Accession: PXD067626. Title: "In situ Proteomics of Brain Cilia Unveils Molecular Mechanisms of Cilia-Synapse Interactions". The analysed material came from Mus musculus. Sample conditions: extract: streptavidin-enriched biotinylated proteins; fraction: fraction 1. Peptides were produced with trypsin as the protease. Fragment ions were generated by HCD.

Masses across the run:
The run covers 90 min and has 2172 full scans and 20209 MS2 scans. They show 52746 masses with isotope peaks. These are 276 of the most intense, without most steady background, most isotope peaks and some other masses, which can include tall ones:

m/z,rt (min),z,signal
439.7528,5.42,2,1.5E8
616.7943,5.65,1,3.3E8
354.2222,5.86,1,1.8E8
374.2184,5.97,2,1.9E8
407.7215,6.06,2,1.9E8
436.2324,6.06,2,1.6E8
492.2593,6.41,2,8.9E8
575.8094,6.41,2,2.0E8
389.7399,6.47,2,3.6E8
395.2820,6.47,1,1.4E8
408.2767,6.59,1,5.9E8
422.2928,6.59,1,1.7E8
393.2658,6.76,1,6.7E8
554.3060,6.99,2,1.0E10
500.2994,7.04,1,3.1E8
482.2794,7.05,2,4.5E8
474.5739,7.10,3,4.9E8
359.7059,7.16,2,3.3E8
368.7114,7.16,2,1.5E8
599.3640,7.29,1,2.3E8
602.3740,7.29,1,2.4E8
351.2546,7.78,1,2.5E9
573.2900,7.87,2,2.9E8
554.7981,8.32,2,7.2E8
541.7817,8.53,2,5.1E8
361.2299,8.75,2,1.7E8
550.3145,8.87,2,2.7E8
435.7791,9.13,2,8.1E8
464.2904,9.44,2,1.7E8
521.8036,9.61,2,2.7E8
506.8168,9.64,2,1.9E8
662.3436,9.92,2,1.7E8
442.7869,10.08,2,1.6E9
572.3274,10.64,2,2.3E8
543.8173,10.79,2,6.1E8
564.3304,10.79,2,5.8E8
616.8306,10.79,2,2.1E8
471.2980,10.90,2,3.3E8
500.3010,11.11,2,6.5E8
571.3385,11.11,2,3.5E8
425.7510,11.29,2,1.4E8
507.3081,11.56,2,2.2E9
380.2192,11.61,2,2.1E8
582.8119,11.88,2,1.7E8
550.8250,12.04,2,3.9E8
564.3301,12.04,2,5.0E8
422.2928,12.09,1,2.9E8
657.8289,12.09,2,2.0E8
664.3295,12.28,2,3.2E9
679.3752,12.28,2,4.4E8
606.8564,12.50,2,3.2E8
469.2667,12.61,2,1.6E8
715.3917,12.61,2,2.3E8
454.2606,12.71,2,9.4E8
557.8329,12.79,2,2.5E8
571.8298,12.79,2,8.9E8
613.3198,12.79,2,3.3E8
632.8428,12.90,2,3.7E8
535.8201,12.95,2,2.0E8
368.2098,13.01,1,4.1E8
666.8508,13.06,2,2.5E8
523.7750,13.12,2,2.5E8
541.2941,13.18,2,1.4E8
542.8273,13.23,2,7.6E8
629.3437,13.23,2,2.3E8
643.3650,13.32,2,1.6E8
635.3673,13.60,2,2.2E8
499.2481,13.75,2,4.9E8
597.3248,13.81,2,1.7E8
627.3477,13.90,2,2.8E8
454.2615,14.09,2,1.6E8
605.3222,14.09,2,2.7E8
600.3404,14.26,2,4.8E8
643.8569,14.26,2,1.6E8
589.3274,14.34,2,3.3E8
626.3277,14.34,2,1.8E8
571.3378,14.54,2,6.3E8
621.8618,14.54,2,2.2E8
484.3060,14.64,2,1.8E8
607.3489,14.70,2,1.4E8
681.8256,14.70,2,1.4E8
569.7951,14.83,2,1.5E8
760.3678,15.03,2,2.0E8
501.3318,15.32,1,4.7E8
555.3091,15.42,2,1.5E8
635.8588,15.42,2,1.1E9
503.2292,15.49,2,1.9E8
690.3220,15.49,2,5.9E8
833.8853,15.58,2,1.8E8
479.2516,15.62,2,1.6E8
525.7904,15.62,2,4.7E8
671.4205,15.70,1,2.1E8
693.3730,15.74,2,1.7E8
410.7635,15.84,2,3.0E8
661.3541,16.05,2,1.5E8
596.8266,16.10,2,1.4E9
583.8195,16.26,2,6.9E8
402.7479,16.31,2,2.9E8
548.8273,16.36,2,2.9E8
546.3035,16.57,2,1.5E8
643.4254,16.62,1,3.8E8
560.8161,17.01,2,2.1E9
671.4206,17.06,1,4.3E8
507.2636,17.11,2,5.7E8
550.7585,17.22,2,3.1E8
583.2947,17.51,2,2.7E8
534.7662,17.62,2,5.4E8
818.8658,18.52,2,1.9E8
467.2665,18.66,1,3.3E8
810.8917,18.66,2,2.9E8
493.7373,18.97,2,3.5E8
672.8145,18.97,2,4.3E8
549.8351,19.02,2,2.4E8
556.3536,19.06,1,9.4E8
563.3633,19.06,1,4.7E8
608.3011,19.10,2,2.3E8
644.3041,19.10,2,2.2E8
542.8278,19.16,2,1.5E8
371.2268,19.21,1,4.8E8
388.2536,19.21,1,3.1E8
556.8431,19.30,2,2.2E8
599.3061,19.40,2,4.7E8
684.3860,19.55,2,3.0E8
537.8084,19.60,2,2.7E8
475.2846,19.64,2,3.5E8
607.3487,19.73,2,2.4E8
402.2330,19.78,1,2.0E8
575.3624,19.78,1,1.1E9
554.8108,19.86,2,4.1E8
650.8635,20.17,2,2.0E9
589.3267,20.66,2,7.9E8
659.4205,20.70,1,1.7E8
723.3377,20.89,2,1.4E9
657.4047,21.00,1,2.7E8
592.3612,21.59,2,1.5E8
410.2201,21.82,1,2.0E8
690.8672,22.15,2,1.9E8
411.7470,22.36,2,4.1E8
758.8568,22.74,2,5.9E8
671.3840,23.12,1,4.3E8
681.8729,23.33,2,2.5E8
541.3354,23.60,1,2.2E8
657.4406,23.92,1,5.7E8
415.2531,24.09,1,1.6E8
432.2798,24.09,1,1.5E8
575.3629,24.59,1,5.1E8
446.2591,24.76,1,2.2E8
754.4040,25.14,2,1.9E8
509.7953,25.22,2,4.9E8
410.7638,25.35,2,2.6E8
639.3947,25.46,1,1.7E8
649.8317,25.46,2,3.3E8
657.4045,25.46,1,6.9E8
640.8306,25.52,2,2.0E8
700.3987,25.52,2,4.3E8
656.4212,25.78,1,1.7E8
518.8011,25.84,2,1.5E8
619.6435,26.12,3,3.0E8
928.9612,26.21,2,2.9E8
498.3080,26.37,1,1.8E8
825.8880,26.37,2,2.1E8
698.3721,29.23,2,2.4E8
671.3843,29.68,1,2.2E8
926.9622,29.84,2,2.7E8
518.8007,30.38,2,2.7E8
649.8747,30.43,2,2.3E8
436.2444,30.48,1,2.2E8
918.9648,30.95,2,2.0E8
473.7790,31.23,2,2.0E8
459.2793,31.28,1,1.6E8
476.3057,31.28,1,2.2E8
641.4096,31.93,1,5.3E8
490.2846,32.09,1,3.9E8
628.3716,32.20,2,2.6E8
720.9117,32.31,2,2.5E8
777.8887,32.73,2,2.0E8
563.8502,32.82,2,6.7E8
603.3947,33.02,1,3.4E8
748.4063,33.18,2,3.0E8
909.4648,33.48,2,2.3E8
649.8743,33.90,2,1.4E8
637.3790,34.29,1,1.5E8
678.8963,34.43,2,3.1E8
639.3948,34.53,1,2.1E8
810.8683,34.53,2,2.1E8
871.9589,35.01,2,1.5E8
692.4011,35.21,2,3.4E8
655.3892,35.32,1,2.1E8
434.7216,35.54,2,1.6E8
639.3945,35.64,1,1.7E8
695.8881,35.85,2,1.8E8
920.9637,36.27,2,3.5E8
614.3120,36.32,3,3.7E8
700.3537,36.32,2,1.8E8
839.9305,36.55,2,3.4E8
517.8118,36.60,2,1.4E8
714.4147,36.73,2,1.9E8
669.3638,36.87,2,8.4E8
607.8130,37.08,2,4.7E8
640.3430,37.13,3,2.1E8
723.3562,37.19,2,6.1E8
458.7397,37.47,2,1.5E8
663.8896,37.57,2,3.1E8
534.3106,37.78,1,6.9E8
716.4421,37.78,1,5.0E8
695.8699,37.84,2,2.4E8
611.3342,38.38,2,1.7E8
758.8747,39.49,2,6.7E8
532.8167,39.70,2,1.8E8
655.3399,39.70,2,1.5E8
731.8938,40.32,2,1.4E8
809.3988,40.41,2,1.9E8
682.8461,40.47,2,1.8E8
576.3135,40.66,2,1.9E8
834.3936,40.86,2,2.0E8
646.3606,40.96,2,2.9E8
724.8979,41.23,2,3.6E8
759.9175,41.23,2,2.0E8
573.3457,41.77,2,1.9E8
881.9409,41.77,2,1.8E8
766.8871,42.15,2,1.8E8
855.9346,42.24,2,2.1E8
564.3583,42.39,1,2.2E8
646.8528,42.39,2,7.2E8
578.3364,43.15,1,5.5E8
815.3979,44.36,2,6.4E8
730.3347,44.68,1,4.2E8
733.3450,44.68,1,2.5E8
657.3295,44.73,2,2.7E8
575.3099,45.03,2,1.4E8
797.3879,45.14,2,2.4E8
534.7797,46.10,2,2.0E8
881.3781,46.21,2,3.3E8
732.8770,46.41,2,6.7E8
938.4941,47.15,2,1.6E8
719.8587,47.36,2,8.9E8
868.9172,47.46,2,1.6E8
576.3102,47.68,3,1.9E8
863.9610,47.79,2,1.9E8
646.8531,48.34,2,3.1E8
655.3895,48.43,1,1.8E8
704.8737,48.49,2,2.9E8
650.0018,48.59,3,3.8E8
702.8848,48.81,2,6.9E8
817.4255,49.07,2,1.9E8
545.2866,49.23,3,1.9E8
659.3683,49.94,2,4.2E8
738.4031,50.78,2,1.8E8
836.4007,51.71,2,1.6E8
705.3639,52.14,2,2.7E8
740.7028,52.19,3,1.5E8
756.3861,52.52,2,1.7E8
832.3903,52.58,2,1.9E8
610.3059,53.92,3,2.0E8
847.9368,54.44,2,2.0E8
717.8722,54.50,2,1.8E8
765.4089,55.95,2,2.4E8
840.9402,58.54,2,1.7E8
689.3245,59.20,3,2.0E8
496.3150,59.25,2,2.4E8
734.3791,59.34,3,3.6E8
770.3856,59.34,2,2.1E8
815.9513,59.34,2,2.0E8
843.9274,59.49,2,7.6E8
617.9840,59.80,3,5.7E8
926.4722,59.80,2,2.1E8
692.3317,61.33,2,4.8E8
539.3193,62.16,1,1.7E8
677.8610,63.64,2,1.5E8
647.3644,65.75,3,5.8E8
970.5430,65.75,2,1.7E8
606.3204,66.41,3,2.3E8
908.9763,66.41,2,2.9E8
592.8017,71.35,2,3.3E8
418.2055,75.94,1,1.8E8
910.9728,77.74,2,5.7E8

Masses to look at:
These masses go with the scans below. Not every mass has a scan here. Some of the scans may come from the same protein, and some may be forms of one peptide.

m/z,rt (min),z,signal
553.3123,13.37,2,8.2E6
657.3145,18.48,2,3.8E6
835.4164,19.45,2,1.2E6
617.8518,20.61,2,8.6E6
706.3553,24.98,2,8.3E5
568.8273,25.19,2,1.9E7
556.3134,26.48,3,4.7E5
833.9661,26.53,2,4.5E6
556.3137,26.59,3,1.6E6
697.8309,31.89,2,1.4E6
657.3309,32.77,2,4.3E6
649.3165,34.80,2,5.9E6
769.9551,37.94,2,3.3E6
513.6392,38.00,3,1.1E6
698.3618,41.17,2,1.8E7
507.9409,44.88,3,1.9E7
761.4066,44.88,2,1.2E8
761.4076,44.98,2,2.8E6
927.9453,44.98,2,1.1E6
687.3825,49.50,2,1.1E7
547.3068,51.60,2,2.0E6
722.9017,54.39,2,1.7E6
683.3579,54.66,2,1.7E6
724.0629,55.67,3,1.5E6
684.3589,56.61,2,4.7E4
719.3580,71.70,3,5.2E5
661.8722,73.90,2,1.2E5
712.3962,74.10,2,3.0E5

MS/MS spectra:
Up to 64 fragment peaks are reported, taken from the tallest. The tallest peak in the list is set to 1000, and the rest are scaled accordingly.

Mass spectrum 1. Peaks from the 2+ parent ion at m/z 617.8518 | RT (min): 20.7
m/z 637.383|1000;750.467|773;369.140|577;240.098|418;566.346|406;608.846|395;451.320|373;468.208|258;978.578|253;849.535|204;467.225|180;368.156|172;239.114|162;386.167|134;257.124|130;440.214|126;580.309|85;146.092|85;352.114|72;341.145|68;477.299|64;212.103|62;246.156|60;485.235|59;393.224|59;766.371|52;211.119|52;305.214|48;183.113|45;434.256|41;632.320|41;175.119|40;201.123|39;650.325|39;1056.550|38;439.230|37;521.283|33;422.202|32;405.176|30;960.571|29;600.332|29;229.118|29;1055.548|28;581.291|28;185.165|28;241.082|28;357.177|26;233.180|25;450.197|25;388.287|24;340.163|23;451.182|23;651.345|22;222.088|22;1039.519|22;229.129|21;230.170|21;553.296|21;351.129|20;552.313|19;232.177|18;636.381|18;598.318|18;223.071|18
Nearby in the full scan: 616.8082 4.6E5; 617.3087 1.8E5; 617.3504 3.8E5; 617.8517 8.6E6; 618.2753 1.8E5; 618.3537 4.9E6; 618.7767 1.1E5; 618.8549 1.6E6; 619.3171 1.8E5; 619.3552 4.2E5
Putative peptide: QQEVIADK(tmtpro)
Estimated confidence: near certain, 99%
From: Cytoplasmic dynein 1 heavy chain 1 (Dync1h1, Q9JHU4)
Fragment matches: 451.320 = y1 | 566.346 = y2 | 637.383 = y3 | 750.467 = y4 | 849.535 = y5 | 978.578 = y6 | 257.124 = b2 | 386.167 = b3 | 485.235 = b4 | 598.318 = b5 | 960.571 = y6-H2O | 239.114 = b2-H2O | 240.098 = b2-NH3 | 368.156 = b3-H2O | 369.140 = b3-NH3 | 467.225 = b4-H2O | 468.208 = b4-NH3 | 580.309 = b5-H2O | 581.291 = b5-NH3 | 651.345 = b6-H2O | 766.371 = b7-H2O | 229.129 = a2 | 608.846 = parent-H2O++ | 201.123 = internal EV-CO | 229.118 = internal EV | 357.177 = internal QEV | 305.214 = tag ion

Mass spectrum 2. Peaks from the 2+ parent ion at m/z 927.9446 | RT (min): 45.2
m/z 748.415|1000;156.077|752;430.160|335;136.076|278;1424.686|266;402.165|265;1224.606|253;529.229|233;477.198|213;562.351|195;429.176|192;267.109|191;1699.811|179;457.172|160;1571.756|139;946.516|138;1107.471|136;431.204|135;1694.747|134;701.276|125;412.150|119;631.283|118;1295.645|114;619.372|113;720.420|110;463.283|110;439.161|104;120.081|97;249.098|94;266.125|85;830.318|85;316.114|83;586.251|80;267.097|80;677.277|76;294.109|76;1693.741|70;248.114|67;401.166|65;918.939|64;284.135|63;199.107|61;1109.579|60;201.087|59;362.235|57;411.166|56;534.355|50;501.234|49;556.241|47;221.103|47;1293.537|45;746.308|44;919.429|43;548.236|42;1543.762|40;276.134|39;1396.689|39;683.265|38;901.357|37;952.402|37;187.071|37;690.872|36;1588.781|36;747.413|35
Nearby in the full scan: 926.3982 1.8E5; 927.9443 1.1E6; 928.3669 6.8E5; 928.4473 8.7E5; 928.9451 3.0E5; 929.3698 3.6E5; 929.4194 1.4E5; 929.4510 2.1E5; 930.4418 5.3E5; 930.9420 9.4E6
Putative peptide: (tmtpro)-GTVGEPTYDAEFQH
Estimated confidence: near certain, 99%
From: Cytoplasmic dynein 1 heavy chain 1 (Dync1h1, Q9JHU4)
Fragment matches: 156.077 = y1 | 284.135 = y2 | 431.204 = y3 | 631.283 = y5 | 746.308 = y6 | 1107.471 = y9 | 1293.537 = y11 | 362.235 = b1 | 463.283 = b2 | 562.351 = b3 | 619.372 = b4 | 748.415 = b5 | 946.516 = b7 | 1109.579 = b8 | 1224.606 = b9 | 1295.645 = b10 | 1424.686 = b11 | 1571.756 = b12 | 1699.811 = b13 | 266.125 = y2-H2O | 267.109 = y2-NH3 | 534.355 = a3 | 720.420 = a5 | 1396.689 = a11 | 1543.762 = a12 | 918.939 = parent-H2O++ | 919.429 = parent-NH3++ | 187.071 = internal GE | 199.107 = internal PT | 201.087 = internal AE | 276.134 = internal FQ | 316.114 = internal DAE | 477.198 = internal PTYD | 548.236 = internal PTYDA | 677.277 = internal PTYDAE | 120.081 = imm(F) | 136.076 = imm(Y)

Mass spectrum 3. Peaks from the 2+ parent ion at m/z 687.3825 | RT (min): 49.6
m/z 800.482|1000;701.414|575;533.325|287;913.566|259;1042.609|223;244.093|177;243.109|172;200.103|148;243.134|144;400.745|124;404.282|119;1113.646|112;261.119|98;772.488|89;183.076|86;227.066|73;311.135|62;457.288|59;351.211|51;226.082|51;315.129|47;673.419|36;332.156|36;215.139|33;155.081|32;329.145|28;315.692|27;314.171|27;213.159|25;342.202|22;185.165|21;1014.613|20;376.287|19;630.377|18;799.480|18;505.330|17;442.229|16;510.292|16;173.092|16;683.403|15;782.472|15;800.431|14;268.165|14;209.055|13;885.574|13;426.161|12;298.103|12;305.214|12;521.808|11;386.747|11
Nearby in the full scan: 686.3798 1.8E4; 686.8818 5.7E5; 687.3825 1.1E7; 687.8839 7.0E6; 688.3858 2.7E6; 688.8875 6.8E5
Putative peptide: (tmtpro)-VEPAVIEAQN
Estimated confidence: near certain, 99%
From: Cytoplasmic dynein 1 heavy chain 1 (Dync1h1, Q9JHU4)
Fragment matches: 261.119 = y2 | 332.156 = y3 | 404.282 = b1 | 533.325 = b2 | 630.377 = b3 | 701.414 = b4 | 800.482 = b5 | 913.566 = b6 | 1042.609 = b7 | 1113.646 = b8 | 243.109 = y2-H2O | 244.093 = y2-NH3 | 315.129 = y3-NH3 | 683.403 = b4-H2O | 782.472 = b5-H2O | 376.287 = a1 | 505.330 = a2 | 673.419 = a4 | 772.488 = a5 | 885.574 = a6 | 1014.613 = a7 | 185.165 = internal VI-CO | 200.103 = internal AQ | 213.159 = internal VI | 215.139 = internal IE-CO | 243.134 = internal IE | 268.165 = internal PAV | 311.135 = internal EAQ-H2O | 314.171 = internal IEA | 329.145 = internal EAQ | 342.202 = internal VIE | 442.229 = internal IEAQ | 510.292 = internal PAVIE | 305.214 = tag ion

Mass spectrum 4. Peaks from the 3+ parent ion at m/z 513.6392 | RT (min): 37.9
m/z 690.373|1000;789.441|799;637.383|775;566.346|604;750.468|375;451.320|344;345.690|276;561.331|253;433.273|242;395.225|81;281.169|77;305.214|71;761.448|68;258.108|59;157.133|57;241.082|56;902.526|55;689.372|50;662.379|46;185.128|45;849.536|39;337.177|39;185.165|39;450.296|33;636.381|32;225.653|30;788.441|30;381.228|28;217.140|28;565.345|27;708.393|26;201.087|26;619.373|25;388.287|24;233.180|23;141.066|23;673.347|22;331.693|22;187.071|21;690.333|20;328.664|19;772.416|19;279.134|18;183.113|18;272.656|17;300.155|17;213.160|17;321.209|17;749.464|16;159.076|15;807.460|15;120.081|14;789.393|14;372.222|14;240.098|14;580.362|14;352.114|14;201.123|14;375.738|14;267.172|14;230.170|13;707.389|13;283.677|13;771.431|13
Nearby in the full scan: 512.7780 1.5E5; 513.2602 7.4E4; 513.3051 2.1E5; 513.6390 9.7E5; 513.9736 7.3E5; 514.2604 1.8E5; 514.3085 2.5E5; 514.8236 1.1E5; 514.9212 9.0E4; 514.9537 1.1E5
Relative to scan 1, the neutral mass is about 304.21 Da heavier. The peaks in common include scan 1's y1, y2, y3, y4 and y5. Shifted by that mass: that scan's b2 to 561.331, b3 to 690.373, b4 to 789.441, b5 to 902.526.
Putative peptide: (tmtpro)-QQEVIADK(tmtpro)
Estimated confidence: near certain, 99%
From: Cytoplasmic dynein 1 heavy chain 1 (Dync1h1, Q9JHU4)
Fragment matches: 451.320 = y1 | 566.346 = y2 | 283.677 = y2++ | 637.383 = y3 | 750.468 = y4 | 375.738 = y4++ | 849.536 = y5 | 433.273 = b1 | 561.331 = b2 | 690.373 = b3 | 789.441 = b4 | 902.526 = b5 | 619.373 = y3-H2O | 673.347 = b3-NH3 | 771.431 = b4-H2O | 772.416 = b4-NH3 | 662.379 = a3 | 761.448 = a4 | 157.133 = internal IA-CO | 159.076 = internal AD-CO | 185.128 = internal IA | 185.165 = internal VI-CO | 187.071 = internal AD | 213.160 = internal VI | 240.098 = internal QE-H2O | 258.108 = internal QE | 300.155 = internal IAD | 305.214 = tag ion

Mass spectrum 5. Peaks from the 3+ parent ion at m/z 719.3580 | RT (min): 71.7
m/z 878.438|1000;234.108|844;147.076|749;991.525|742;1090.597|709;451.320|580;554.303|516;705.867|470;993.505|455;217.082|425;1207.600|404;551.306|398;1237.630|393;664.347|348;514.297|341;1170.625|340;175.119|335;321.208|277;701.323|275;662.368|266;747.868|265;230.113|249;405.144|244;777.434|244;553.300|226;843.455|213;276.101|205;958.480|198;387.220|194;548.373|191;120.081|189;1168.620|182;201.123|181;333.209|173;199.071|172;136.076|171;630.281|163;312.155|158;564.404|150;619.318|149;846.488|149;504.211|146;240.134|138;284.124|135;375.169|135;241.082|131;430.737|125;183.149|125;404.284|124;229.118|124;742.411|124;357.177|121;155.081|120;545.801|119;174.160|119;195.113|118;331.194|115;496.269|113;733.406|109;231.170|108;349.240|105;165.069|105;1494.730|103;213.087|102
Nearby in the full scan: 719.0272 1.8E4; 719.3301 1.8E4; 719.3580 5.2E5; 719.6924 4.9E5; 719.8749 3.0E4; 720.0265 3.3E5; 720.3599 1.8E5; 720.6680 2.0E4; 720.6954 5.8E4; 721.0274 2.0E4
Putative peptide: (tmtpro)-VEETDIVM(ox)QEVETVSQ
Estimated confidence: near certain, 99%
From: Cytoplasmic dynein 1 heavy chain 1 (Dync1h1, Q9JHU4)
Fragment matches: 147.076 = y1 | 234.108 = y2 | 404.284 = b1 | 662.368 = b3 | 878.438 = b5 | 991.525 = b6 | 1090.597 = b7 | 1237.630 = b8 | 1494.730 = b10 | 217.082 = y2-NH3 | 357.177 = internal QEV | 375.169 = internal VM(ox)Q | 405.144 = internal M(ox)QE | 504.211 = internal VM(ox)QE

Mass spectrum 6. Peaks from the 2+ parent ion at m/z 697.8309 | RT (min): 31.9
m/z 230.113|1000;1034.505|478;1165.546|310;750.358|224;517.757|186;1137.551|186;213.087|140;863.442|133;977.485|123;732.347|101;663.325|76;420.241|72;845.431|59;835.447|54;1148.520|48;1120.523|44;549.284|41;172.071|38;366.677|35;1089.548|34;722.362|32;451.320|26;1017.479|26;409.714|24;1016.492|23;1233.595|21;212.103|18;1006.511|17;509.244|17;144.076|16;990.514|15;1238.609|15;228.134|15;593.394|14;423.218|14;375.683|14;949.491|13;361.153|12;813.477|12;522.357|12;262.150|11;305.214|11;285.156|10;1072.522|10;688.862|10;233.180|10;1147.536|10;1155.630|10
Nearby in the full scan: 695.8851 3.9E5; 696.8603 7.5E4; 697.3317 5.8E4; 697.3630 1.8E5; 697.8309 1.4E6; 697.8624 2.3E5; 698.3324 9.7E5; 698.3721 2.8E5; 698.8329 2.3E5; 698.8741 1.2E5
Putative peptide: (tmtpro)-DENSINGMPN
Estimated confidence: near certain, 99%
From: Glycogen debranching enzyme (Agl, F8VPN4)
Fragment matches: 230.113 = y2 | 361.153 = y3 | 420.241 = b1 | 549.284 = b2 | 663.325 = b3 | 750.358 = b4 | 863.442 = b5 | 977.485 = b6 | 1034.505 = b7 | 1165.546 = b8 | 212.103 = y2-H2O | 213.087 = y2-NH3 | 845.431 = b5-H2O | 1016.492 = b7-H2O | 1017.479 = b7-NH3 | 1147.536 = b8-H2O | 1148.520 = b8-NH3 | 722.362 = a4 | 835.447 = a5 | 949.491 = a6 | 1006.511 = a7 | 1137.551 = a8 | 144.076 = internal NG-CO | 172.071 = internal NG | 228.134 = internal IN | 285.156 = internal ING | 305.214 = tag ion

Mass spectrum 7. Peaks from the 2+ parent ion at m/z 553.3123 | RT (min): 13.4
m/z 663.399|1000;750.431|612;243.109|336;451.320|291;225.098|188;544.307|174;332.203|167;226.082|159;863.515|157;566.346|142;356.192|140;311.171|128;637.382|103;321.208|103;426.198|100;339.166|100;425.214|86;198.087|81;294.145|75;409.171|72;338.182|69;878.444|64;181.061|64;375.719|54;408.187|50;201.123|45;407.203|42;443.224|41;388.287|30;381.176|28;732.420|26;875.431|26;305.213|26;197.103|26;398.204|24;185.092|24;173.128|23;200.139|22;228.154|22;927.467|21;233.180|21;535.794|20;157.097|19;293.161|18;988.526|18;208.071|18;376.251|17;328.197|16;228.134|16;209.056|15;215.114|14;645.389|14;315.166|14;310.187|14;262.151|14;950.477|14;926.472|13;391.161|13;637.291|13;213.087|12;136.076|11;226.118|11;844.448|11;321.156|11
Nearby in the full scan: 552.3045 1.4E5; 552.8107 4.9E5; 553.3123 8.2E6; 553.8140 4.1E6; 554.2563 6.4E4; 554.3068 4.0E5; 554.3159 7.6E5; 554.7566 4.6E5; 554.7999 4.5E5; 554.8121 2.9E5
Putative peptide: QNISPDK(tmtpro)
Estimated confidence: near certain, 99%
From: Cytoplasmic dynein 1 heavy chain 1 (Dync1h1, Q9JHU4)
Fragment matches: 451.320 = y1 | 566.346 = y2 | 663.399 = y3 | 750.431 = y4 | 375.719 = y4++ | 863.515 = y5 | 243.109 = b2 | 356.192 = b3 | 443.224 = b4 | 645.389 = y3-H2O | 732.420 = y4-H2O | 225.098 = b2-H2O | 226.082 = b2-NH3 | 338.182 = b3-H2O | 339.166 = b3-NH3 | 425.214 = b4-H2O | 426.198 = b4-NH3 | 637.291 = b6-H2O | 215.114 = a2 | 328.197 = a3 | 544.307 = parent-H2O++ | 157.097 = internal SP-CO | 173.128 = internal IS-CO | 185.092 = internal SP | 200.139 = internal NI-CO | 201.123 = internal IS | 213.087 = internal PD | 228.134 = internal NI | 315.166 = internal NIS | 305.213 = tag ion

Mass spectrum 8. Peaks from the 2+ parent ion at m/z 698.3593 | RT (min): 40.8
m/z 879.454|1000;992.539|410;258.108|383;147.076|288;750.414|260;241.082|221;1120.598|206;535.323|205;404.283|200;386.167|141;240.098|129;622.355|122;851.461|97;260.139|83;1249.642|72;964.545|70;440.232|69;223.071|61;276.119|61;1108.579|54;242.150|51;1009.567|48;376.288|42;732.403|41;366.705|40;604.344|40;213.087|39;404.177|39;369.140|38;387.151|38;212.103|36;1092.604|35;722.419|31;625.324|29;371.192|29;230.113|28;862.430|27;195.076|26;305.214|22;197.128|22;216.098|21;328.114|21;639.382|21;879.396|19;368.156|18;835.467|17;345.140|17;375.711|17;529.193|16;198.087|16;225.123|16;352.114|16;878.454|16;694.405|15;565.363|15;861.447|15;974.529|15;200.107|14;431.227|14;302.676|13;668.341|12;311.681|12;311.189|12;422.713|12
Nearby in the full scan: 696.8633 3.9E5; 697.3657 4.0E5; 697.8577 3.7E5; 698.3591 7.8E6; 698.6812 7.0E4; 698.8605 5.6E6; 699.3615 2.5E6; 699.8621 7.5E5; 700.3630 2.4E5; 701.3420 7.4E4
Putative peptide: (tmtpro)-VMSQEIQEQ
Estimated confidence: near certain, 99%
From: Cytoplasmic dynein 1 heavy chain 1 (Dync1h1, Q9JHU4)
Fragment matches: 147.076 = y1 | 276.119 = y2 | 404.177 = y3 | 404.283 = b1 | 535.323 = b2 | 622.355 = b3 | 750.414 = b4 | 879.454 = b5 | 992.539 = b6 | 1120.598 = b7 | 1249.642 = b8 | 258.108 = y2-H2O | 386.167 = y3-H2O | 387.151 = y3-NH3 | 604.344 = b3-H2O | 732.403 = b4-H2O | 861.447 = b5-H2O | 862.430 = b5-NH3 | 974.529 = b6-H2O | 376.288 = a1 | 722.419 = a4 | 851.461 = a5 | 964.545 = a6 | 1092.604 = a7 | 198.087 = internal SQ-H2O | 216.098 = internal SQ | 242.150 = internal IQ | 345.140 = internal SQE | 371.192 = internal QEI | 305.214 = tag ion

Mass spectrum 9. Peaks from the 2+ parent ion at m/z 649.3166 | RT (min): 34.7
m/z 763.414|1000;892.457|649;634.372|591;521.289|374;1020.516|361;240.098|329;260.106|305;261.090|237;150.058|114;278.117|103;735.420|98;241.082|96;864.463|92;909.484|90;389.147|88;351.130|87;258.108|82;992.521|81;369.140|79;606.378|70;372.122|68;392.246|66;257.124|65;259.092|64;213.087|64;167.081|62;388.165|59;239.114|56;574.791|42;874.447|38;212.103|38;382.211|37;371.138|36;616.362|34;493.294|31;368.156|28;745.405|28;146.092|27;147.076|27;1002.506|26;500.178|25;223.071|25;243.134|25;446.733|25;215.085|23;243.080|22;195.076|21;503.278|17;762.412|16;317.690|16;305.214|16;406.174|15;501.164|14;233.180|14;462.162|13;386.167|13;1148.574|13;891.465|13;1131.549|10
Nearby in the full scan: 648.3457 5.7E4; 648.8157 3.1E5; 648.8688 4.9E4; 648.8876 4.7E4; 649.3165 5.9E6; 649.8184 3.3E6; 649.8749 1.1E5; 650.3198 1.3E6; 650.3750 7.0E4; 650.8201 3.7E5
Putative peptide: (tmtpro)-SELEEQQM
Estimated confidence: near certain, 99%
From: Cytoplasmic dynein 1 heavy chain 1 (Dync1h1, Q9JHU4)
Fragment matches: 150.058 = y1 | 278.117 = y2 | 406.174 = y3 | 392.246 = b1 | 521.289 = b2 | 634.372 = b3 | 763.414 = b4 | 892.457 = b5 | 1020.516 = b6 | 1148.574 = b7 | 260.106 = y2-H2O | 261.090 = y2-NH3 | 388.165 = y3-H2O | 389.147 = y3-NH3 | 503.278 = b2-H2O | 616.362 = b3-H2O | 745.405 = b4-H2O | 874.447 = b5-H2O | 1002.506 = b6-H2O | 1131.549 = b7-NH3 | 493.294 = a2 | 606.378 = a3 | 735.420 = a4 | 864.463 = a5 | 992.521 = a6 | 240.098 = internal EQ-H2O | 241.082 = internal EE-H2O | 243.134 = internal EL | 257.124 = internal QQ | 258.108 = internal EQ | 259.092 = internal EE | 368.156 = internal EQQ-H2O | 386.167 = internal EQQ | 305.214 = tag ion

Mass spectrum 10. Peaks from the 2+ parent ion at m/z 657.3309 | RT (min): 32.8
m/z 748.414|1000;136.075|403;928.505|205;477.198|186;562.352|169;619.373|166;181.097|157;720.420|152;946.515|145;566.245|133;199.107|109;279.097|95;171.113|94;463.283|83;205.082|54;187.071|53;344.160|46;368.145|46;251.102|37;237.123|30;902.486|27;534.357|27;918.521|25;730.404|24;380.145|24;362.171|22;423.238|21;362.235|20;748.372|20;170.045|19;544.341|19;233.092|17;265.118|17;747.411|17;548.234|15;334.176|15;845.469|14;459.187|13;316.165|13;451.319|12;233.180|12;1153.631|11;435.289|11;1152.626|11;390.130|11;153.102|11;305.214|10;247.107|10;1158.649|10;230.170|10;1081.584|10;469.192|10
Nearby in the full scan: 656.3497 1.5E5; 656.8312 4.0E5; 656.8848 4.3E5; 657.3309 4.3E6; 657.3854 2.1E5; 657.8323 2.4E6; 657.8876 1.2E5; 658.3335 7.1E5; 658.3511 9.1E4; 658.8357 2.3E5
Against scan 2, the neutral mass is about 541.23 Da lighter. Shared peaks include that scan's b1, b2, b3, b4, b5 and b7. Shifted by that mass: that scan's y6 to 205.082 (y2 here), y9 to 566.245 (y5 here).
Putative peptide: (tmtpro)-GTVGEPTYDA
Estimated confidence: near certain, 99%
From: Cytoplasmic dynein 1 heavy chain 1 (Dync1h1, Q9JHU4)
Fragment matches: 205.082 = y2 | 368.145 = y3 | 469.192 = y4 | 566.245 = y5 | 362.235 = b1 | 463.283 = b2 | 562.352 = b3 | 619.373 = b4 | 748.414 = b5 | 845.469 = b6 | 946.515 = b7 | 187.071 = y2-H2O | 548.234 = y5-H2O | 544.341 = b3-H2O | 730.404 = b5-H2O | 928.505 = b7-H2O | 435.289 = a2 | 534.357 = a3 | 720.420 = a5 | 918.521 = a7 | 171.113 = internal PT-CO | 181.097 = internal PT-H2O | 199.107 = internal PT | 237.123 = internal TY-CO | 247.107 = internal TY-H2O | 251.102 = internal YD-CO | 265.118 = internal TY | 279.097 = internal YD | 344.160 = internal PTY-H2O | 362.171 = internal PTY | 380.145 = internal TYD | 477.198 = internal PTYD | 136.075 = imm(Y) | 305.214 = tag ion

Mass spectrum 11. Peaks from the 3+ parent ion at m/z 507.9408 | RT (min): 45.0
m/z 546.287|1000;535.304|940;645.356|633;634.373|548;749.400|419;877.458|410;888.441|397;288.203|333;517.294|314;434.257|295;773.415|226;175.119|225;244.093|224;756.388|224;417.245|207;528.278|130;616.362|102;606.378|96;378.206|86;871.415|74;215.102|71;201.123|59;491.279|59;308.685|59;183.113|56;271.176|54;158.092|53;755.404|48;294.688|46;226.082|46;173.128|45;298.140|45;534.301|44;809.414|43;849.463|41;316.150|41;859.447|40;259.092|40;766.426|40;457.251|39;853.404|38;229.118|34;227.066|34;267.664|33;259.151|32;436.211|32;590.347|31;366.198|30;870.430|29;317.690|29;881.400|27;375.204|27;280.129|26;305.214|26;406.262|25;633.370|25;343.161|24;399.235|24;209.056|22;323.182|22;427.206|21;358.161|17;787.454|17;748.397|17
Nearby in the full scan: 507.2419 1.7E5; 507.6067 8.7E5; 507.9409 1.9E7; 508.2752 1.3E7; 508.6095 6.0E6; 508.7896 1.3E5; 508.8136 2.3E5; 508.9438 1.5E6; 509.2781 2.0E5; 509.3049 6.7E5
Putative peptide: (tmtpro)-ETVDQVEELR
Estimated confidence: near certain, 99%
From: Cytoplasmic dynein 1 heavy chain 1 (Dync1h1, Q9JHU4)
Fragment matches: 175.119 = y1 | 288.203 = y2 | 417.245 = y3 | 546.287 = y4 | 645.356 = y5 | 323.182 = y5++ | 773.415 = y6 | 888.441 = y7 | 434.257 = b1 | 535.304 = b2 | 634.373 = b3 | 749.400 = b4 | 877.458 = b5 | 158.092 = y1-NH3 | 271.176 = y2-NH3 | 399.235 = y3-H2O | 528.278 = y4-H2O | 755.404 = y6-H2O | 756.388 = y6-NH3 | 378.206 = y6-H2O++ | 870.430 = y7-H2O | 871.415 = y7-NH3 | 436.211 = y7-NH3++ | 517.294 = b2-H2O | 616.362 = b3-H2O | 859.447 = b5-H2O | 406.262 = a1 | 606.378 = a3 | 849.463 = a5 | 173.128 = internal TV-CO | 183.113 = internal TV-H2O | 201.123 = internal TV | 215.102 = internal VD | 229.118 = internal VE | 244.093 = internal DQ | 259.092 = internal EE | 298.140 = internal TVD-H2O | 316.150 = internal TVD | 343.161 = internal VDQ | 358.161 = internal VEE | 305.214 = tag ion

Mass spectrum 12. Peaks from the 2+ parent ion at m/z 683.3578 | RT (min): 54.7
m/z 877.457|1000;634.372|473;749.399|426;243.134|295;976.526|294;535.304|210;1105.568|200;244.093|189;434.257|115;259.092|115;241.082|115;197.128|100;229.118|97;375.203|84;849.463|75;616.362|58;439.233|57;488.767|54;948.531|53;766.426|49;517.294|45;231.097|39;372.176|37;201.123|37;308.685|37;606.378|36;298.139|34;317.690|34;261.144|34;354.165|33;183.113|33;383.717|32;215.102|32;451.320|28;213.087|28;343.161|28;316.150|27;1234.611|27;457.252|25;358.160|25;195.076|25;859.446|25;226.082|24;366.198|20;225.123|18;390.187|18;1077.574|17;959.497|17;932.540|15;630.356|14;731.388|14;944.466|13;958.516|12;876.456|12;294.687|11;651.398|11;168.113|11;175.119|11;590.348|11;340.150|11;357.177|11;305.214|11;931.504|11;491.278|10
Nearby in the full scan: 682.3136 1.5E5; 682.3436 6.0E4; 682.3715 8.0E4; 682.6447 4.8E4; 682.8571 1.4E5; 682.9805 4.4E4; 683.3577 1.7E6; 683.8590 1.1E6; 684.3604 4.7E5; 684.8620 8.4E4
Relative to scan 11, this peptide measures about 156.10 Da lighter. Recurring here: scan 11's b1, b2, b3, b4 and b5. Moved by the same mass: scan 11's y3 to 261.144 (y2 here), y4 to 390.187 (y3 here).
Putative peptide: (tmtpro)-ETVDQVEEL
Estimated confidence: near certain, 99%
From: Cytoplasmic dynein 1 heavy chain 1 (Dync1h1, Q9JHU4)
Fragment matches: 261.144 = y2 | 390.187 = y3 | 434.257 = b1 | 535.304 = b2 | 634.372 = b3 | 749.399 = b4 | 877.457 = b5 | 976.526 = b6 | 1105.568 = b7 | 1234.611 = b8 | 243.134 = y2-H2O | 372.176 = y3-H2O | 517.294 = b2-H2O | 616.362 = b3-H2O | 731.388 = b4-H2O | 859.446 = b5-H2O | 958.516 = b6-H2O | 959.497 = b6-NH3 | 606.378 = a3 | 849.463 = a5 | 948.531 = a6 | 1077.574 = a7 | 183.113 = internal TV-H2O | 201.123 = internal TV | 215.102 = internal VD | 229.118 = internal VE | 231.097 = internal EE-CO | 241.082 = internal EE-H2O | 244.093 = internal DQ | 259.092 = internal EE | 298.139 = internal TVD-H2O | 316.150 = internal TVD | 340.150 = internal VEE-H2O | 343.161 = internal VDQ | 357.177 = internal QVE | 358.160 = internal VEE | 305.214 = tag ion

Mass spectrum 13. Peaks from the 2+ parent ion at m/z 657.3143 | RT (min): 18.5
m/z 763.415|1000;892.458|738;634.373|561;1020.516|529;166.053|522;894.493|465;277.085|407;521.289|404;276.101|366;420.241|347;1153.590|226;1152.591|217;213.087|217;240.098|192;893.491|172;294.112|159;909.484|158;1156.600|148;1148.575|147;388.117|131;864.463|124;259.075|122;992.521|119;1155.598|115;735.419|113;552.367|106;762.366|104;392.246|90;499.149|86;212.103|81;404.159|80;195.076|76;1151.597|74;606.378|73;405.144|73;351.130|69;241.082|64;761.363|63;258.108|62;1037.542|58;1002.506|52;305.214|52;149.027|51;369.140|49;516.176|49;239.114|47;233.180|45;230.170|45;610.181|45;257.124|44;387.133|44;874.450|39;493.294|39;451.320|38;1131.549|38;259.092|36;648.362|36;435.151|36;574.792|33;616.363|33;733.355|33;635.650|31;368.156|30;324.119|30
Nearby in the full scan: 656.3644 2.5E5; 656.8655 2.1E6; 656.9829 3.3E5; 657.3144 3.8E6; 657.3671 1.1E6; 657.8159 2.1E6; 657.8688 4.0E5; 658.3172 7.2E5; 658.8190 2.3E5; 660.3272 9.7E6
Against scan 9, this peptide measures about 16.00 Da heavier. Shared peaks include scan 9's b1, b2, b3, b4, b5, b6 and b7. Shifted by that mass: that scan's y1 to 166.053, y2 to 294.112.
Putative peptide: (tmtpro)-SELEEQQM(ox)
Estimated confidence: near certain, 99%
From: Cytoplasmic dynein 1 heavy chain 1 (Dync1h1, Q9JHU4)
Fragment matches: 166.053 = y1 | 294.112 = y2 | 392.246 = b1 | 521.289 = b2 | 634.373 = b3 | 763.415 = b4 | 892.458 = b5 | 1020.516 = b6 | 1148.575 = b7 | 276.101 = y2-H2O | 277.085 = y2-NH3 | 404.159 = y3-H2O | 405.144 = y3-NH3 | 616.363 = b3-H2O | 874.450 = b5-H2O | 1002.506 = b6-H2O | 1131.549 = b7-NH3 | 493.294 = a2 | 606.378 = a3 | 735.419 = a4 | 864.463 = a5 | 992.521 = a6 | 240.098 = internal EQ-H2O | 241.082 = internal EE-H2O | 257.124 = internal QQ | 258.108 = internal EQ | 259.092 = internal EE | 305.214 = tag ion

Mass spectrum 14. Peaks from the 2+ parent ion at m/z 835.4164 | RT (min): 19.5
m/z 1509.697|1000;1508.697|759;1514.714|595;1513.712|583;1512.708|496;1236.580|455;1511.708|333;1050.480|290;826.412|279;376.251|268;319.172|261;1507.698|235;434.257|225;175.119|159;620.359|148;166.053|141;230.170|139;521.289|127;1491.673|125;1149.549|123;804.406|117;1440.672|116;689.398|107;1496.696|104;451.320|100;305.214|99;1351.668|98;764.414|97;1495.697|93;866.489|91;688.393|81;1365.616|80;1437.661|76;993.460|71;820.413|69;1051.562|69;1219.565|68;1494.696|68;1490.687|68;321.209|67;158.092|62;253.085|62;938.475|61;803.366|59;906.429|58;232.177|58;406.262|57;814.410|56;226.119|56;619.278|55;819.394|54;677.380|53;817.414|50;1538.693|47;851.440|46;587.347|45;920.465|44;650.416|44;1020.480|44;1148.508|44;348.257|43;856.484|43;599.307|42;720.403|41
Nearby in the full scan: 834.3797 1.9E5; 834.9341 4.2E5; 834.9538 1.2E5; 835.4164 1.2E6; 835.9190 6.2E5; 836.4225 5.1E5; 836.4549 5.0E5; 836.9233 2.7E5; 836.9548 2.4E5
Putative peptide: (tmtpro)-ESVGSSSLGNEGSR
Estimated confidence: near certain, 99%
From: OTU domain-containing protein 7B (Otud7b, B2RUR8)
Fragment matches: 175.119 = y1 | 319.172 = y3 | 619.278 = y6 | 819.394 = y8 | 906.429 = y9 | 993.460 = y10 | 1050.480 = y11 | 1149.549 = y12 | 1236.580 = y13 | 434.257 = b1 | 521.289 = b2 | 620.359 = b3 | 677.380 = b4 | 764.414 = b5 | 851.440 = b6 | 938.475 = b7 | 1051.562 = b8 | 1351.668 = b11 | 158.092 = y1-NH3 | 1219.565 = y13-NH3 | 920.465 = b7-H2O | 406.262 = a1 | 826.412 = parent-H2O++ | 305.214 = tag ion

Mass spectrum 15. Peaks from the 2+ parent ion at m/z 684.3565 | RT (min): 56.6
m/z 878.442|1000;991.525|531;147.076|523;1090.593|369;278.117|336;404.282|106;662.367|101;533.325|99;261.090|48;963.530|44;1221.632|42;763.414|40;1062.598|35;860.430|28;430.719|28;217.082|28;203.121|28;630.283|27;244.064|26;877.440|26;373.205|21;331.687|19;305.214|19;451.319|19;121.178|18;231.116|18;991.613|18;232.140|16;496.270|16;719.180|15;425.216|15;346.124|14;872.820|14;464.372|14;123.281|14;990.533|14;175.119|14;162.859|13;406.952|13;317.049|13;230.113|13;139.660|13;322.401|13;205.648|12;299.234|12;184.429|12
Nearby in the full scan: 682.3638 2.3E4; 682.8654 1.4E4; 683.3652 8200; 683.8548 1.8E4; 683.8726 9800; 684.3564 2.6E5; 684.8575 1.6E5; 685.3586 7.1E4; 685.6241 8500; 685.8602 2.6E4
Compared with scan 5, this peptide measures about 788.35 Da lighter. Shared peaks include scan 5's b1, b3, b5, b6, b7 and y1.
Putative peptide: (tmtpro)-VEETDIVMQ
Estimated confidence: near certain, 99%
From: Cytoplasmic dynein 1 heavy chain 1 (Dync1h1, Q9JHU4)
Fragment matches: 147.076 = y1 | 278.117 = y2 | 404.282 = b1 | 533.325 = b2 | 662.367 = b3 | 763.414 = b4 | 878.442 = b5 | 991.525 = b6 | 1090.593 = b7 | 1221.632 = b8 | 261.090 = y2-NH3 | 860.430 = b5-H2O | 963.530 = a6 | 1062.598 = a7 | 203.121 = internal VM-CO | 217.082 = internal TD | 231.116 = internal VM | 346.124 = internal ETD | 305.214 = tag ion

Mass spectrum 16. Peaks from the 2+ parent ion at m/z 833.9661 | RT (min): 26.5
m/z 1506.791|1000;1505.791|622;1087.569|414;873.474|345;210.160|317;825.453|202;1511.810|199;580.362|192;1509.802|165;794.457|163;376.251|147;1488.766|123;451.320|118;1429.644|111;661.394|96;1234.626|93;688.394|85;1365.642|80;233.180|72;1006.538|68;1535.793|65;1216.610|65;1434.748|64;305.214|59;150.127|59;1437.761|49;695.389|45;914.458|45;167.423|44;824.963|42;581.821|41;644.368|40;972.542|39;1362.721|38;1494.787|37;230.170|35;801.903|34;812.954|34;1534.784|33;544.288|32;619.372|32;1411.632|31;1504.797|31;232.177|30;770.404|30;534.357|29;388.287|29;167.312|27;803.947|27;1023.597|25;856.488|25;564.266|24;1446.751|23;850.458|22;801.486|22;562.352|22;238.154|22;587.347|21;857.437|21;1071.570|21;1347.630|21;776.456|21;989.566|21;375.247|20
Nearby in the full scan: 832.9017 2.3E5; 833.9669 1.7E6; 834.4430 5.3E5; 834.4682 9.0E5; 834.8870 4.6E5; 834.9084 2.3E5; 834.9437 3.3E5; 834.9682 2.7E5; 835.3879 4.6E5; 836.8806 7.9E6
Putative peptide: (tmtpro)-AERPDVDEK(tmtpro)
Estimated confidence: near certain, 99%
From: Cytoplasmic dynein 1 heavy chain 1 (Dync1h1, Q9JHU4)
Fragment matches: 451.320 = y1 | 580.362 = y2 | 695.389 = y3 | 794.457 = y4 | 1006.538 = y6 | 581.821 = y7++ | 376.251 = b1 | 661.394 = b3 | 873.474 = b5 | 972.542 = b6 | 1087.569 = b7 | 544.288 = b7++ | 1216.610 = b8 | 562.352 = y2-H2O | 644.368 = b3-NH3 | 824.963 = parent-H2O++ | 825.453 = parent-NH3++ | 305.214 = tag ion

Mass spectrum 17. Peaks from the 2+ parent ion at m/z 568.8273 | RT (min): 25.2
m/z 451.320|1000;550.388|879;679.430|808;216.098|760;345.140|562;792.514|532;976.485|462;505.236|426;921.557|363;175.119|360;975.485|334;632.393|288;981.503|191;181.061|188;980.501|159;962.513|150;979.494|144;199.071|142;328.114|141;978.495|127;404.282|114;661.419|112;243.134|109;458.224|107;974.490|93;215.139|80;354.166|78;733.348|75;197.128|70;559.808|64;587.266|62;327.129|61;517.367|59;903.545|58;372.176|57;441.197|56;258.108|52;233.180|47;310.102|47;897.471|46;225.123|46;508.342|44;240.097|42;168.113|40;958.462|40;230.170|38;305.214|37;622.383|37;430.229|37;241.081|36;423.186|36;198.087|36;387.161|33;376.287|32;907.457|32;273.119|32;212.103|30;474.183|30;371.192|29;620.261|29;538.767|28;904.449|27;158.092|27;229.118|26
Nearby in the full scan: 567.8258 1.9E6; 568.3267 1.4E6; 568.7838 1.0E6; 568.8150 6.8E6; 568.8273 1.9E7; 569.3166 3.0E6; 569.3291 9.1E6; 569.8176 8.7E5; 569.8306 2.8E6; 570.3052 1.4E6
Putative peptide: SQELEVK(tmtpro)
Estimated confidence: near certain, 99%
From: Cytoplasmic dynein 1 heavy chain 1 (Dync1h1, Q9JHU4)
Fragment matches: 451.320 = y1 | 550.388 = y2 | 679.430 = y3 | 792.514 = y4 | 921.557 = y5 | 216.098 = b2 | 345.140 = b3 | 458.224 = b4 | 587.266 = b5 | 661.419 = y3-H2O | 903.545 = y5-H2O | 198.087 = b2-H2O | 199.071 = b2-NH3 | 327.129 = b3-H2O | 328.114 = b3-NH3 | 441.197 = b4-NH3 | 430.229 = a4 | 215.139 = internal EL-CO | 225.123 = internal EL-H2O | 229.118 = internal EV | 240.097 = internal QE-H2O | 243.134 = internal EL | 258.108 = internal QE | 354.166 = internal ELE-H2O | 371.192 = internal QEL | 372.176 = internal ELE | 305.214 = tag ion

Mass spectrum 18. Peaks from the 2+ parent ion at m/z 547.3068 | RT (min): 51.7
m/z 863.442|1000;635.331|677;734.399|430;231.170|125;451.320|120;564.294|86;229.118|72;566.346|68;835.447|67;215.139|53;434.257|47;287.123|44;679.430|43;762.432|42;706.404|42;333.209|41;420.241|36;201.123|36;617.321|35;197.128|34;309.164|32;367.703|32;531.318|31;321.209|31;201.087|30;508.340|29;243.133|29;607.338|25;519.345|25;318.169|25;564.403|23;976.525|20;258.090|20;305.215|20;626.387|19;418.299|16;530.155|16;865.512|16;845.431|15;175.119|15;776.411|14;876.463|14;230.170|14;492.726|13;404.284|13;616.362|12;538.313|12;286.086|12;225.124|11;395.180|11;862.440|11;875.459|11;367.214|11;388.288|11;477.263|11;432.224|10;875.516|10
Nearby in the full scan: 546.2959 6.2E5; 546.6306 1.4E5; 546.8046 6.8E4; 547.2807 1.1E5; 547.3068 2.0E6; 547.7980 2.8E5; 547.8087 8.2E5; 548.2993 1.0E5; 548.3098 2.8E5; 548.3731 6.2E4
Putative peptide: (tmtpro)-DGSAVEIV
Estimated confidence: near certain, 99%
From: Glycogen debranching enzyme (Agl, F8VPN4)
Fragment matches: 231.170 = y2 | 420.241 = b1 | 477.263 = b2 | 564.294 = b3 | 635.331 = b4 | 734.399 = b5 | 863.442 = b6 | 976.525 = b7 | 617.321 = b4-H2O | 845.431 = b6-H2O | 607.338 = a4 | 706.404 = a5 | 835.447 = a6 | 201.123 = internal VE-CO | 215.139 = internal EI-CO | 225.124 = internal EI-H2O | 229.118 = internal VE | 243.133 = internal EI | 305.215 = tag ion

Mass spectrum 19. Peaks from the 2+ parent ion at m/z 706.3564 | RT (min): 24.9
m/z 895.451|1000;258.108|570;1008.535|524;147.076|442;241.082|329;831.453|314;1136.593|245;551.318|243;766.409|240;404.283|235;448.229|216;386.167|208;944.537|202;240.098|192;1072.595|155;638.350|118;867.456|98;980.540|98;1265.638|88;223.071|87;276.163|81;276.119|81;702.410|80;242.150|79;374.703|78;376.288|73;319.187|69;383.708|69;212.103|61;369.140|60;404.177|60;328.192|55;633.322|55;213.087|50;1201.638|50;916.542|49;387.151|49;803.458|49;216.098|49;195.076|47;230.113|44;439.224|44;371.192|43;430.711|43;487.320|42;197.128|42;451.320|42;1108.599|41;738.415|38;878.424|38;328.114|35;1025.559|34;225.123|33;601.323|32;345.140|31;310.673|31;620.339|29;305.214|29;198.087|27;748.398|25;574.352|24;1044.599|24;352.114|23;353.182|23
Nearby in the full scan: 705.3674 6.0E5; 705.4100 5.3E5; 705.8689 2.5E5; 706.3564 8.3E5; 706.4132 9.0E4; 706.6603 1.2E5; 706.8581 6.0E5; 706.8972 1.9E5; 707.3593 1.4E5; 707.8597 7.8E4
Compared with scan 8, this peptide measures about 15.99 Da heavier. The peaks in common include scan 8's b1, y1, y2 and y3. Moved by the same mass: that scan's b2 to 551.318, b3 to 638.350, b4 to 766.409, b5 to 895.451, b6 to 1008.535.
Putative peptide: (tmtpro)-VM(ox)SQEIQEQ
Estimated confidence: near certain, 99%
From: Cytoplasmic dynein 1 heavy chain 1 (Dync1h1, Q9JHU4)
Fragment matches: 147.076 = y1 | 276.119 = y2 | 404.177 = y3 | 404.283 = b1 | 551.318 = b2 | 638.350 = b3 | 766.409 = b4 | 895.451 = b5 | 1008.535 = b6 | 1136.593 = b7 | 1265.638 = b8 | 258.108 = y2-H2O | 386.167 = y3-H2O | 387.151 = y3-NH3 | 487.320 = b2-CH4SO | 574.352 = b3-CH4SO | 620.339 = b3-H2O | 702.410 = b4-CH4SO | 748.398 = b4-H2O | 831.453 = b5-CH4SO | 878.424 = b5-NH3 | 944.537 = b6-CH4SO | 1072.595 = b7-CH4SO | 1201.638 = b8-CH4SO | 376.288 = a1 | 738.415 = a4 | 867.456 = a5 | 980.540 = a6 | 1108.599 = a7 | 198.087 = internal SQ-H2O | 216.098 = internal SQ | 242.150 = internal IQ | 345.140 = internal SQE | 353.182 = internal QEI-H2O | 371.192 = internal QEI | 305.214 = tag ion

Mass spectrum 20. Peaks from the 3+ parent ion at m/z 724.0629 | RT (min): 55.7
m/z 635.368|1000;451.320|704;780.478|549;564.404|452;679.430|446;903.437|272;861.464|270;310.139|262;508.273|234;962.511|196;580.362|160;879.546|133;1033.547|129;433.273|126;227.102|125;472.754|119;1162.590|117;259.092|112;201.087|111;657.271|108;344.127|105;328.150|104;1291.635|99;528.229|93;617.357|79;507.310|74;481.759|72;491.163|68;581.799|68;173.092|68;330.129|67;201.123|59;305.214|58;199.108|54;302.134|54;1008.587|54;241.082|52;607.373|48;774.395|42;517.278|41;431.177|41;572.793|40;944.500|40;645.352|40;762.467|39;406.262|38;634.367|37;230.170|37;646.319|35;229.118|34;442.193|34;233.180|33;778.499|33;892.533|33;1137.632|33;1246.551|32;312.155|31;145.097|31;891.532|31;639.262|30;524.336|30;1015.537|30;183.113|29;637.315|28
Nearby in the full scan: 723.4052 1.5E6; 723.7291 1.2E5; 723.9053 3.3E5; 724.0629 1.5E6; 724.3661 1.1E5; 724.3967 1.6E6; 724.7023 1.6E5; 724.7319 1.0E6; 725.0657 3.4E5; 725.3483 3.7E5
Putative peptide: (tmtpro)-TTQPETAEEVTDLK(tmtpro)
Estimated confidence: near certain, 99%
From: Shootin-1 (Shtn1, Q8K2Q9)
Fragment matches: 451.320 = y1 | 564.404 = y2 | 679.430 = y3 | 780.478 = y4 | 879.546 = y5 | 1008.587 = y6 | 1137.632 = y7 | 406.262 = b1 | 507.310 = b2 | 635.368 = b3 | 861.464 = b5 | 962.511 = b6 | 1033.547 = b7 | 1162.590 = b8 | 1291.635 = b9 | 762.467 = y4-H2O | 617.357 = b3-H2O | 944.500 = b6-H2O | 1015.537 = b7-H2O | 607.373 = a3 | 145.097 = internal TA-CO | 173.092 = internal TA | 183.113 = internal VT-H2O | 199.108 = internal PE-CO | 201.087 = internal AE | 201.123 = internal VT | 227.102 = internal PE | 229.118 = internal EV | 241.082 = internal EE-H2O | 259.092 = internal EE | 302.134 = internal ETA | 310.139 = internal PET-H2O | 328.150 = internal PET | 330.129 = internal AEE | 431.177 = internal ETAE | 528.229 = internal PETAE | 657.271 = internal PETAEE | 305.214 = tag ion

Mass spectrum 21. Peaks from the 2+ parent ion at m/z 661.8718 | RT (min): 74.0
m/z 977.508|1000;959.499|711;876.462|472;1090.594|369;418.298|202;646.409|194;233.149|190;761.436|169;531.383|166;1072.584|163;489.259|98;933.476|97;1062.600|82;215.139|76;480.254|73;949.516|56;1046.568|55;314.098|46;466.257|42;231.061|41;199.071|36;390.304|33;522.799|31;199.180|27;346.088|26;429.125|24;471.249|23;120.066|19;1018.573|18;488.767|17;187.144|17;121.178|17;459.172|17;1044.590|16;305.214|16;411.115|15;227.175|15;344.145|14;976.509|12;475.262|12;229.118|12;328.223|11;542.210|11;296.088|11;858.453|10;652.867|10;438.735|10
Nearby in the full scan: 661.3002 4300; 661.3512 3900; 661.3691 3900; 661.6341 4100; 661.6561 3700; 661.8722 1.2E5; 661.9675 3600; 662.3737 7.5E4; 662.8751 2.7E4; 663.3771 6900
Putative peptide: (tmtpro)-ILDDDTIIT
Estimated confidence: near certain, 99%
From: Cytoplasmic dynein 1 heavy chain 1 (Dync1h1, Q9JHU4)
Fragment matches: 120.066 = y1 | 233.149 = y2 | 418.298 = b1 | 531.383 = b2 | 646.409 = b3 | 761.436 = b4 | 876.462 = b5 | 977.508 = b6 | 1090.594 = b7 | 215.139 = y2-H2O | 328.223 = y3-H2O | 858.453 = b5-H2O | 959.499 = b6-H2O | 1072.584 = b7-H2O | 390.304 = a1 | 949.516 = a6 | 1062.600 = a7 | 652.867 = parent-H2O++ | 199.180 = internal II-CO | 227.175 = internal II | 229.118 = internal LD | 231.061 = internal DD | 344.145 = internal LDD | 346.088 = internal DDD | 459.172 = internal LDDD | 305.214 = tag ion

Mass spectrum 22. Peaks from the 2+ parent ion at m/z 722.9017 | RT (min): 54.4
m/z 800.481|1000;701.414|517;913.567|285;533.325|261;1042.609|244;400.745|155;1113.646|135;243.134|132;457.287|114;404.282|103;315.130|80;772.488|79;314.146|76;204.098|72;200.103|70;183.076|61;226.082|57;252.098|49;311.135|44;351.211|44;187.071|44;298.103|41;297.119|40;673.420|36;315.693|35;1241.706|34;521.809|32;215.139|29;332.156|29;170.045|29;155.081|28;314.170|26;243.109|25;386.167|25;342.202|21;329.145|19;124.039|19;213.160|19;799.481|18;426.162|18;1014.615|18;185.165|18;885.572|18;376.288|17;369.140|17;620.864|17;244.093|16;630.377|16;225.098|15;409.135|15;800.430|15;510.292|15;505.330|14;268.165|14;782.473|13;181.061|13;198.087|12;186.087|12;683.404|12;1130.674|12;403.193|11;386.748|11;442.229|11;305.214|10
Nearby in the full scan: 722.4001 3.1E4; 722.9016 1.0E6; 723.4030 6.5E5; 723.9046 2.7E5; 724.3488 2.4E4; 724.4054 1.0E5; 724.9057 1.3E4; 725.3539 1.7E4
Against scan 3, the neutral mass is about 71.04 Da heavier. The peaks in common include scan 3's b1, b2, b3, b4, b5, b6, b7 and b8. Moved by the same mass: scan 3's y2 to 332.156 (y3 here), y3 to 403.193 (y4 here).
Putative peptide: (tmtpro)-VEPAVIEAQNA
Estimated confidence: near certain, 99%
From: Cytoplasmic dynein 1 heavy chain 1 (Dync1h1, Q9JHU4)
Fragment matches: 204.098 = y2 | 332.156 = y3 | 403.193 = y4 | 404.282 = b1 | 533.325 = b2 | 630.377 = b3 | 701.414 = b4 | 800.481 = b5 | 913.567 = b6 | 1042.609 = b7 | 1113.646 = b8 | 1241.706 = b9 | 186.087 = y2-H2O | 187.071 = y2-NH3 | 314.146 = y3-H2O | 315.130 = y3-NH3 | 386.167 = y4-NH3 | 683.404 = b4-H2O | 782.473 = b5-H2O | 376.288 = a1 | 505.330 = a2 | 673.420 = a4 | 772.488 = a5 | 885.572 = a6 | 1014.615 = a7 | 185.165 = internal VI-CO | 200.103 = internal AQ | 213.160 = internal VI | 215.139 = internal IE-CO | 243.109 = internal QN | 243.134 = internal IE | 268.165 = internal PAV | 311.135 = internal EAQ-H2O | 314.170 = internal IEA | 329.145 = internal EAQ | 342.202 = internal VIE | 442.229 = internal IEAQ | 510.292 = internal PAVIE | 305.214 = tag ion

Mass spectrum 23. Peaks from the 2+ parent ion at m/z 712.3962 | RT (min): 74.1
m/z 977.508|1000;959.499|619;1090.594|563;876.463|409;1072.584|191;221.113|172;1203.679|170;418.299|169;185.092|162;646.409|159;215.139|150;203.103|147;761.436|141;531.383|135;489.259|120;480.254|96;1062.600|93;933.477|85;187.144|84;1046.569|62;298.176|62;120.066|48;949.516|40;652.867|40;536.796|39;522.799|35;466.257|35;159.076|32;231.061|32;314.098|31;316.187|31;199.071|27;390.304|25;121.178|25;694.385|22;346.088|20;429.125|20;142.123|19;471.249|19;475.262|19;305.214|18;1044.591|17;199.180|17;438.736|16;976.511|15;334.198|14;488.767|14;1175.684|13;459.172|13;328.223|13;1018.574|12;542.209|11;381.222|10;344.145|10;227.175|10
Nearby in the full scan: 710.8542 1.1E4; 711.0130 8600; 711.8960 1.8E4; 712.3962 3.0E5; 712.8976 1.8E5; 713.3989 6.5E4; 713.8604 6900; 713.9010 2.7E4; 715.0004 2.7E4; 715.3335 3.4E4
Compared with scan 21, this peptide measures about 101.05 Da heavier. Recurring here: scan 21's b1, b2, b3, b4, b5, b6, b7 and y1. Shifted by that mass: that scan's y2 to 334.198 (y3 here).
Putative peptide: (tmtpro)-ILDDDTIITT
Estimated confidence: near certain, 99%
From: Cytoplasmic dynein 1 heavy chain 1 (Dync1h1, Q9JHU4)
Fragment matches: 120.066 = y1 | 221.113 = y2 | 334.198 = y3 | 418.299 = b1 | 531.383 = b2 | 646.409 = b3 | 761.436 = b4 | 876.463 = b5 | 977.508 = b6 | 1090.594 = b7 | 1203.679 = b8 | 203.103 = y2-H2O | 316.187 = y3-H2O | 959.499 = b6-H2O | 1072.584 = b7-H2O | 390.304 = a1 | 949.516 = a6 | 1062.600 = a7 | 1175.684 = a8 | 187.144 = internal TI-CO | 199.180 = internal II-CO | 215.139 = internal TI | 227.175 = internal II | 231.061 = internal DD | 328.223 = internal TII | 344.145 = internal LDD | 346.088 = internal DDD | 459.172 = internal LDDD | 305.214 = tag ion

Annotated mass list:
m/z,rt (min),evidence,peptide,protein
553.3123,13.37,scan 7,QNISPDK(tmtpro),Dync1h1
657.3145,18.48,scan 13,(tmtpro)-SELEEQQM(ox),Dync1h1
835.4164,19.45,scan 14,(tmtpro)-ESVGSSSLGNEGSR,Otud7b
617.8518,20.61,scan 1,QQEVIADK(tmtpro),Dync1h1
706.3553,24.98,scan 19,(tmtpro)-VM(ox)SQEIQEQ,Dync1h1
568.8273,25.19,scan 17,SQELEVK(tmtpro),Dync1h1
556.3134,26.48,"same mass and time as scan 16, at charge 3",(tmtpro)-AERPDVDEK(tmtpro),Dync1h1
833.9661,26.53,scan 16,(tmtpro)-AERPDVDEK(tmtpro),Dync1h1
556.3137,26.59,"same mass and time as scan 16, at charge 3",(tmtpro)-AERPDVDEK(tmtpro),Dync1h1
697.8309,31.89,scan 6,(tmtpro)-DENSINGMPN,Agl
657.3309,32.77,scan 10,(tmtpro)-GTVGEPTYDA,Dync1h1
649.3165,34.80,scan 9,(tmtpro)-SELEEQQM,Dync1h1
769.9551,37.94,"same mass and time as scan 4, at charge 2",(tmtpro)-QQEVIADK(tmtpro),Dync1h1
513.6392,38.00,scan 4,(tmtpro)-QQEVIADK(tmtpro),Dync1h1
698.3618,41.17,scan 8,(tmtpro)-VMSQEIQEQ,Dync1h1
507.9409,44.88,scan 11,(tmtpro)-ETVDQVEELR,Dync1h1
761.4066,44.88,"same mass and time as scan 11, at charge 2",(tmtpro)-ETVDQVEELR,Dync1h1
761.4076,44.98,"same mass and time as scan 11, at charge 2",(tmtpro)-ETVDQVEELR,Dync1h1
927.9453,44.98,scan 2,(tmtpro)-GTVGEPTYDAEFQH,Dync1h1
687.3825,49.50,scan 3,(tmtpro)-VEPAVIEAQN,Dync1h1
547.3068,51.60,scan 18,(tmtpro)-DGSAVEIV,Agl
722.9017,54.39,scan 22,(tmtpro)-VEPAVIEAQNA,Dync1h1
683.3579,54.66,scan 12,(tmtpro)-ETVDQVEEL,Dync1h1
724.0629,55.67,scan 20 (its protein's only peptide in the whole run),(tmtpro)-TTQPETAEEVTDLK(tmtpro),Shtn1 (rests on one peptide)
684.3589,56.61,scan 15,(tmtpro)-VEETDIVMQ,Dync1h1
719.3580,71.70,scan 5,(tmtpro)-VEETDIVM(ox)QEVETVSQ,Dync1h1
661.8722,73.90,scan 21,(tmtpro)-ILDDDTIIT,Dync1h1
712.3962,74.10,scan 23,(tmtpro)-ILDDDTIITT,Dync1h1

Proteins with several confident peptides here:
- Scans 1, 2, 3, 4, 5, 7, 8, 9, 10, 11, 12, 13, 15, 16, 17, 19, 21, 22 and 23: 16 peptides of Cytoplasmic dynein 1 heavy chain 1 (Dync1h1, Q9JHU4). These scans cover residues 3190-3197, 3208-3217, 3224-3230, 3253-3261, 3265-3272, 3283-3293, 3717-3725, 3758-3767, 3782-3797, 3892-3905 and 4229-4235 of its 4644 residues.
- Scans 6 and 18: 2 peptides of Glycogen debranching enzyme (Agl, F8VPN4). These scans cover residues 792-801 and 1280-1287 of its 1532 residues.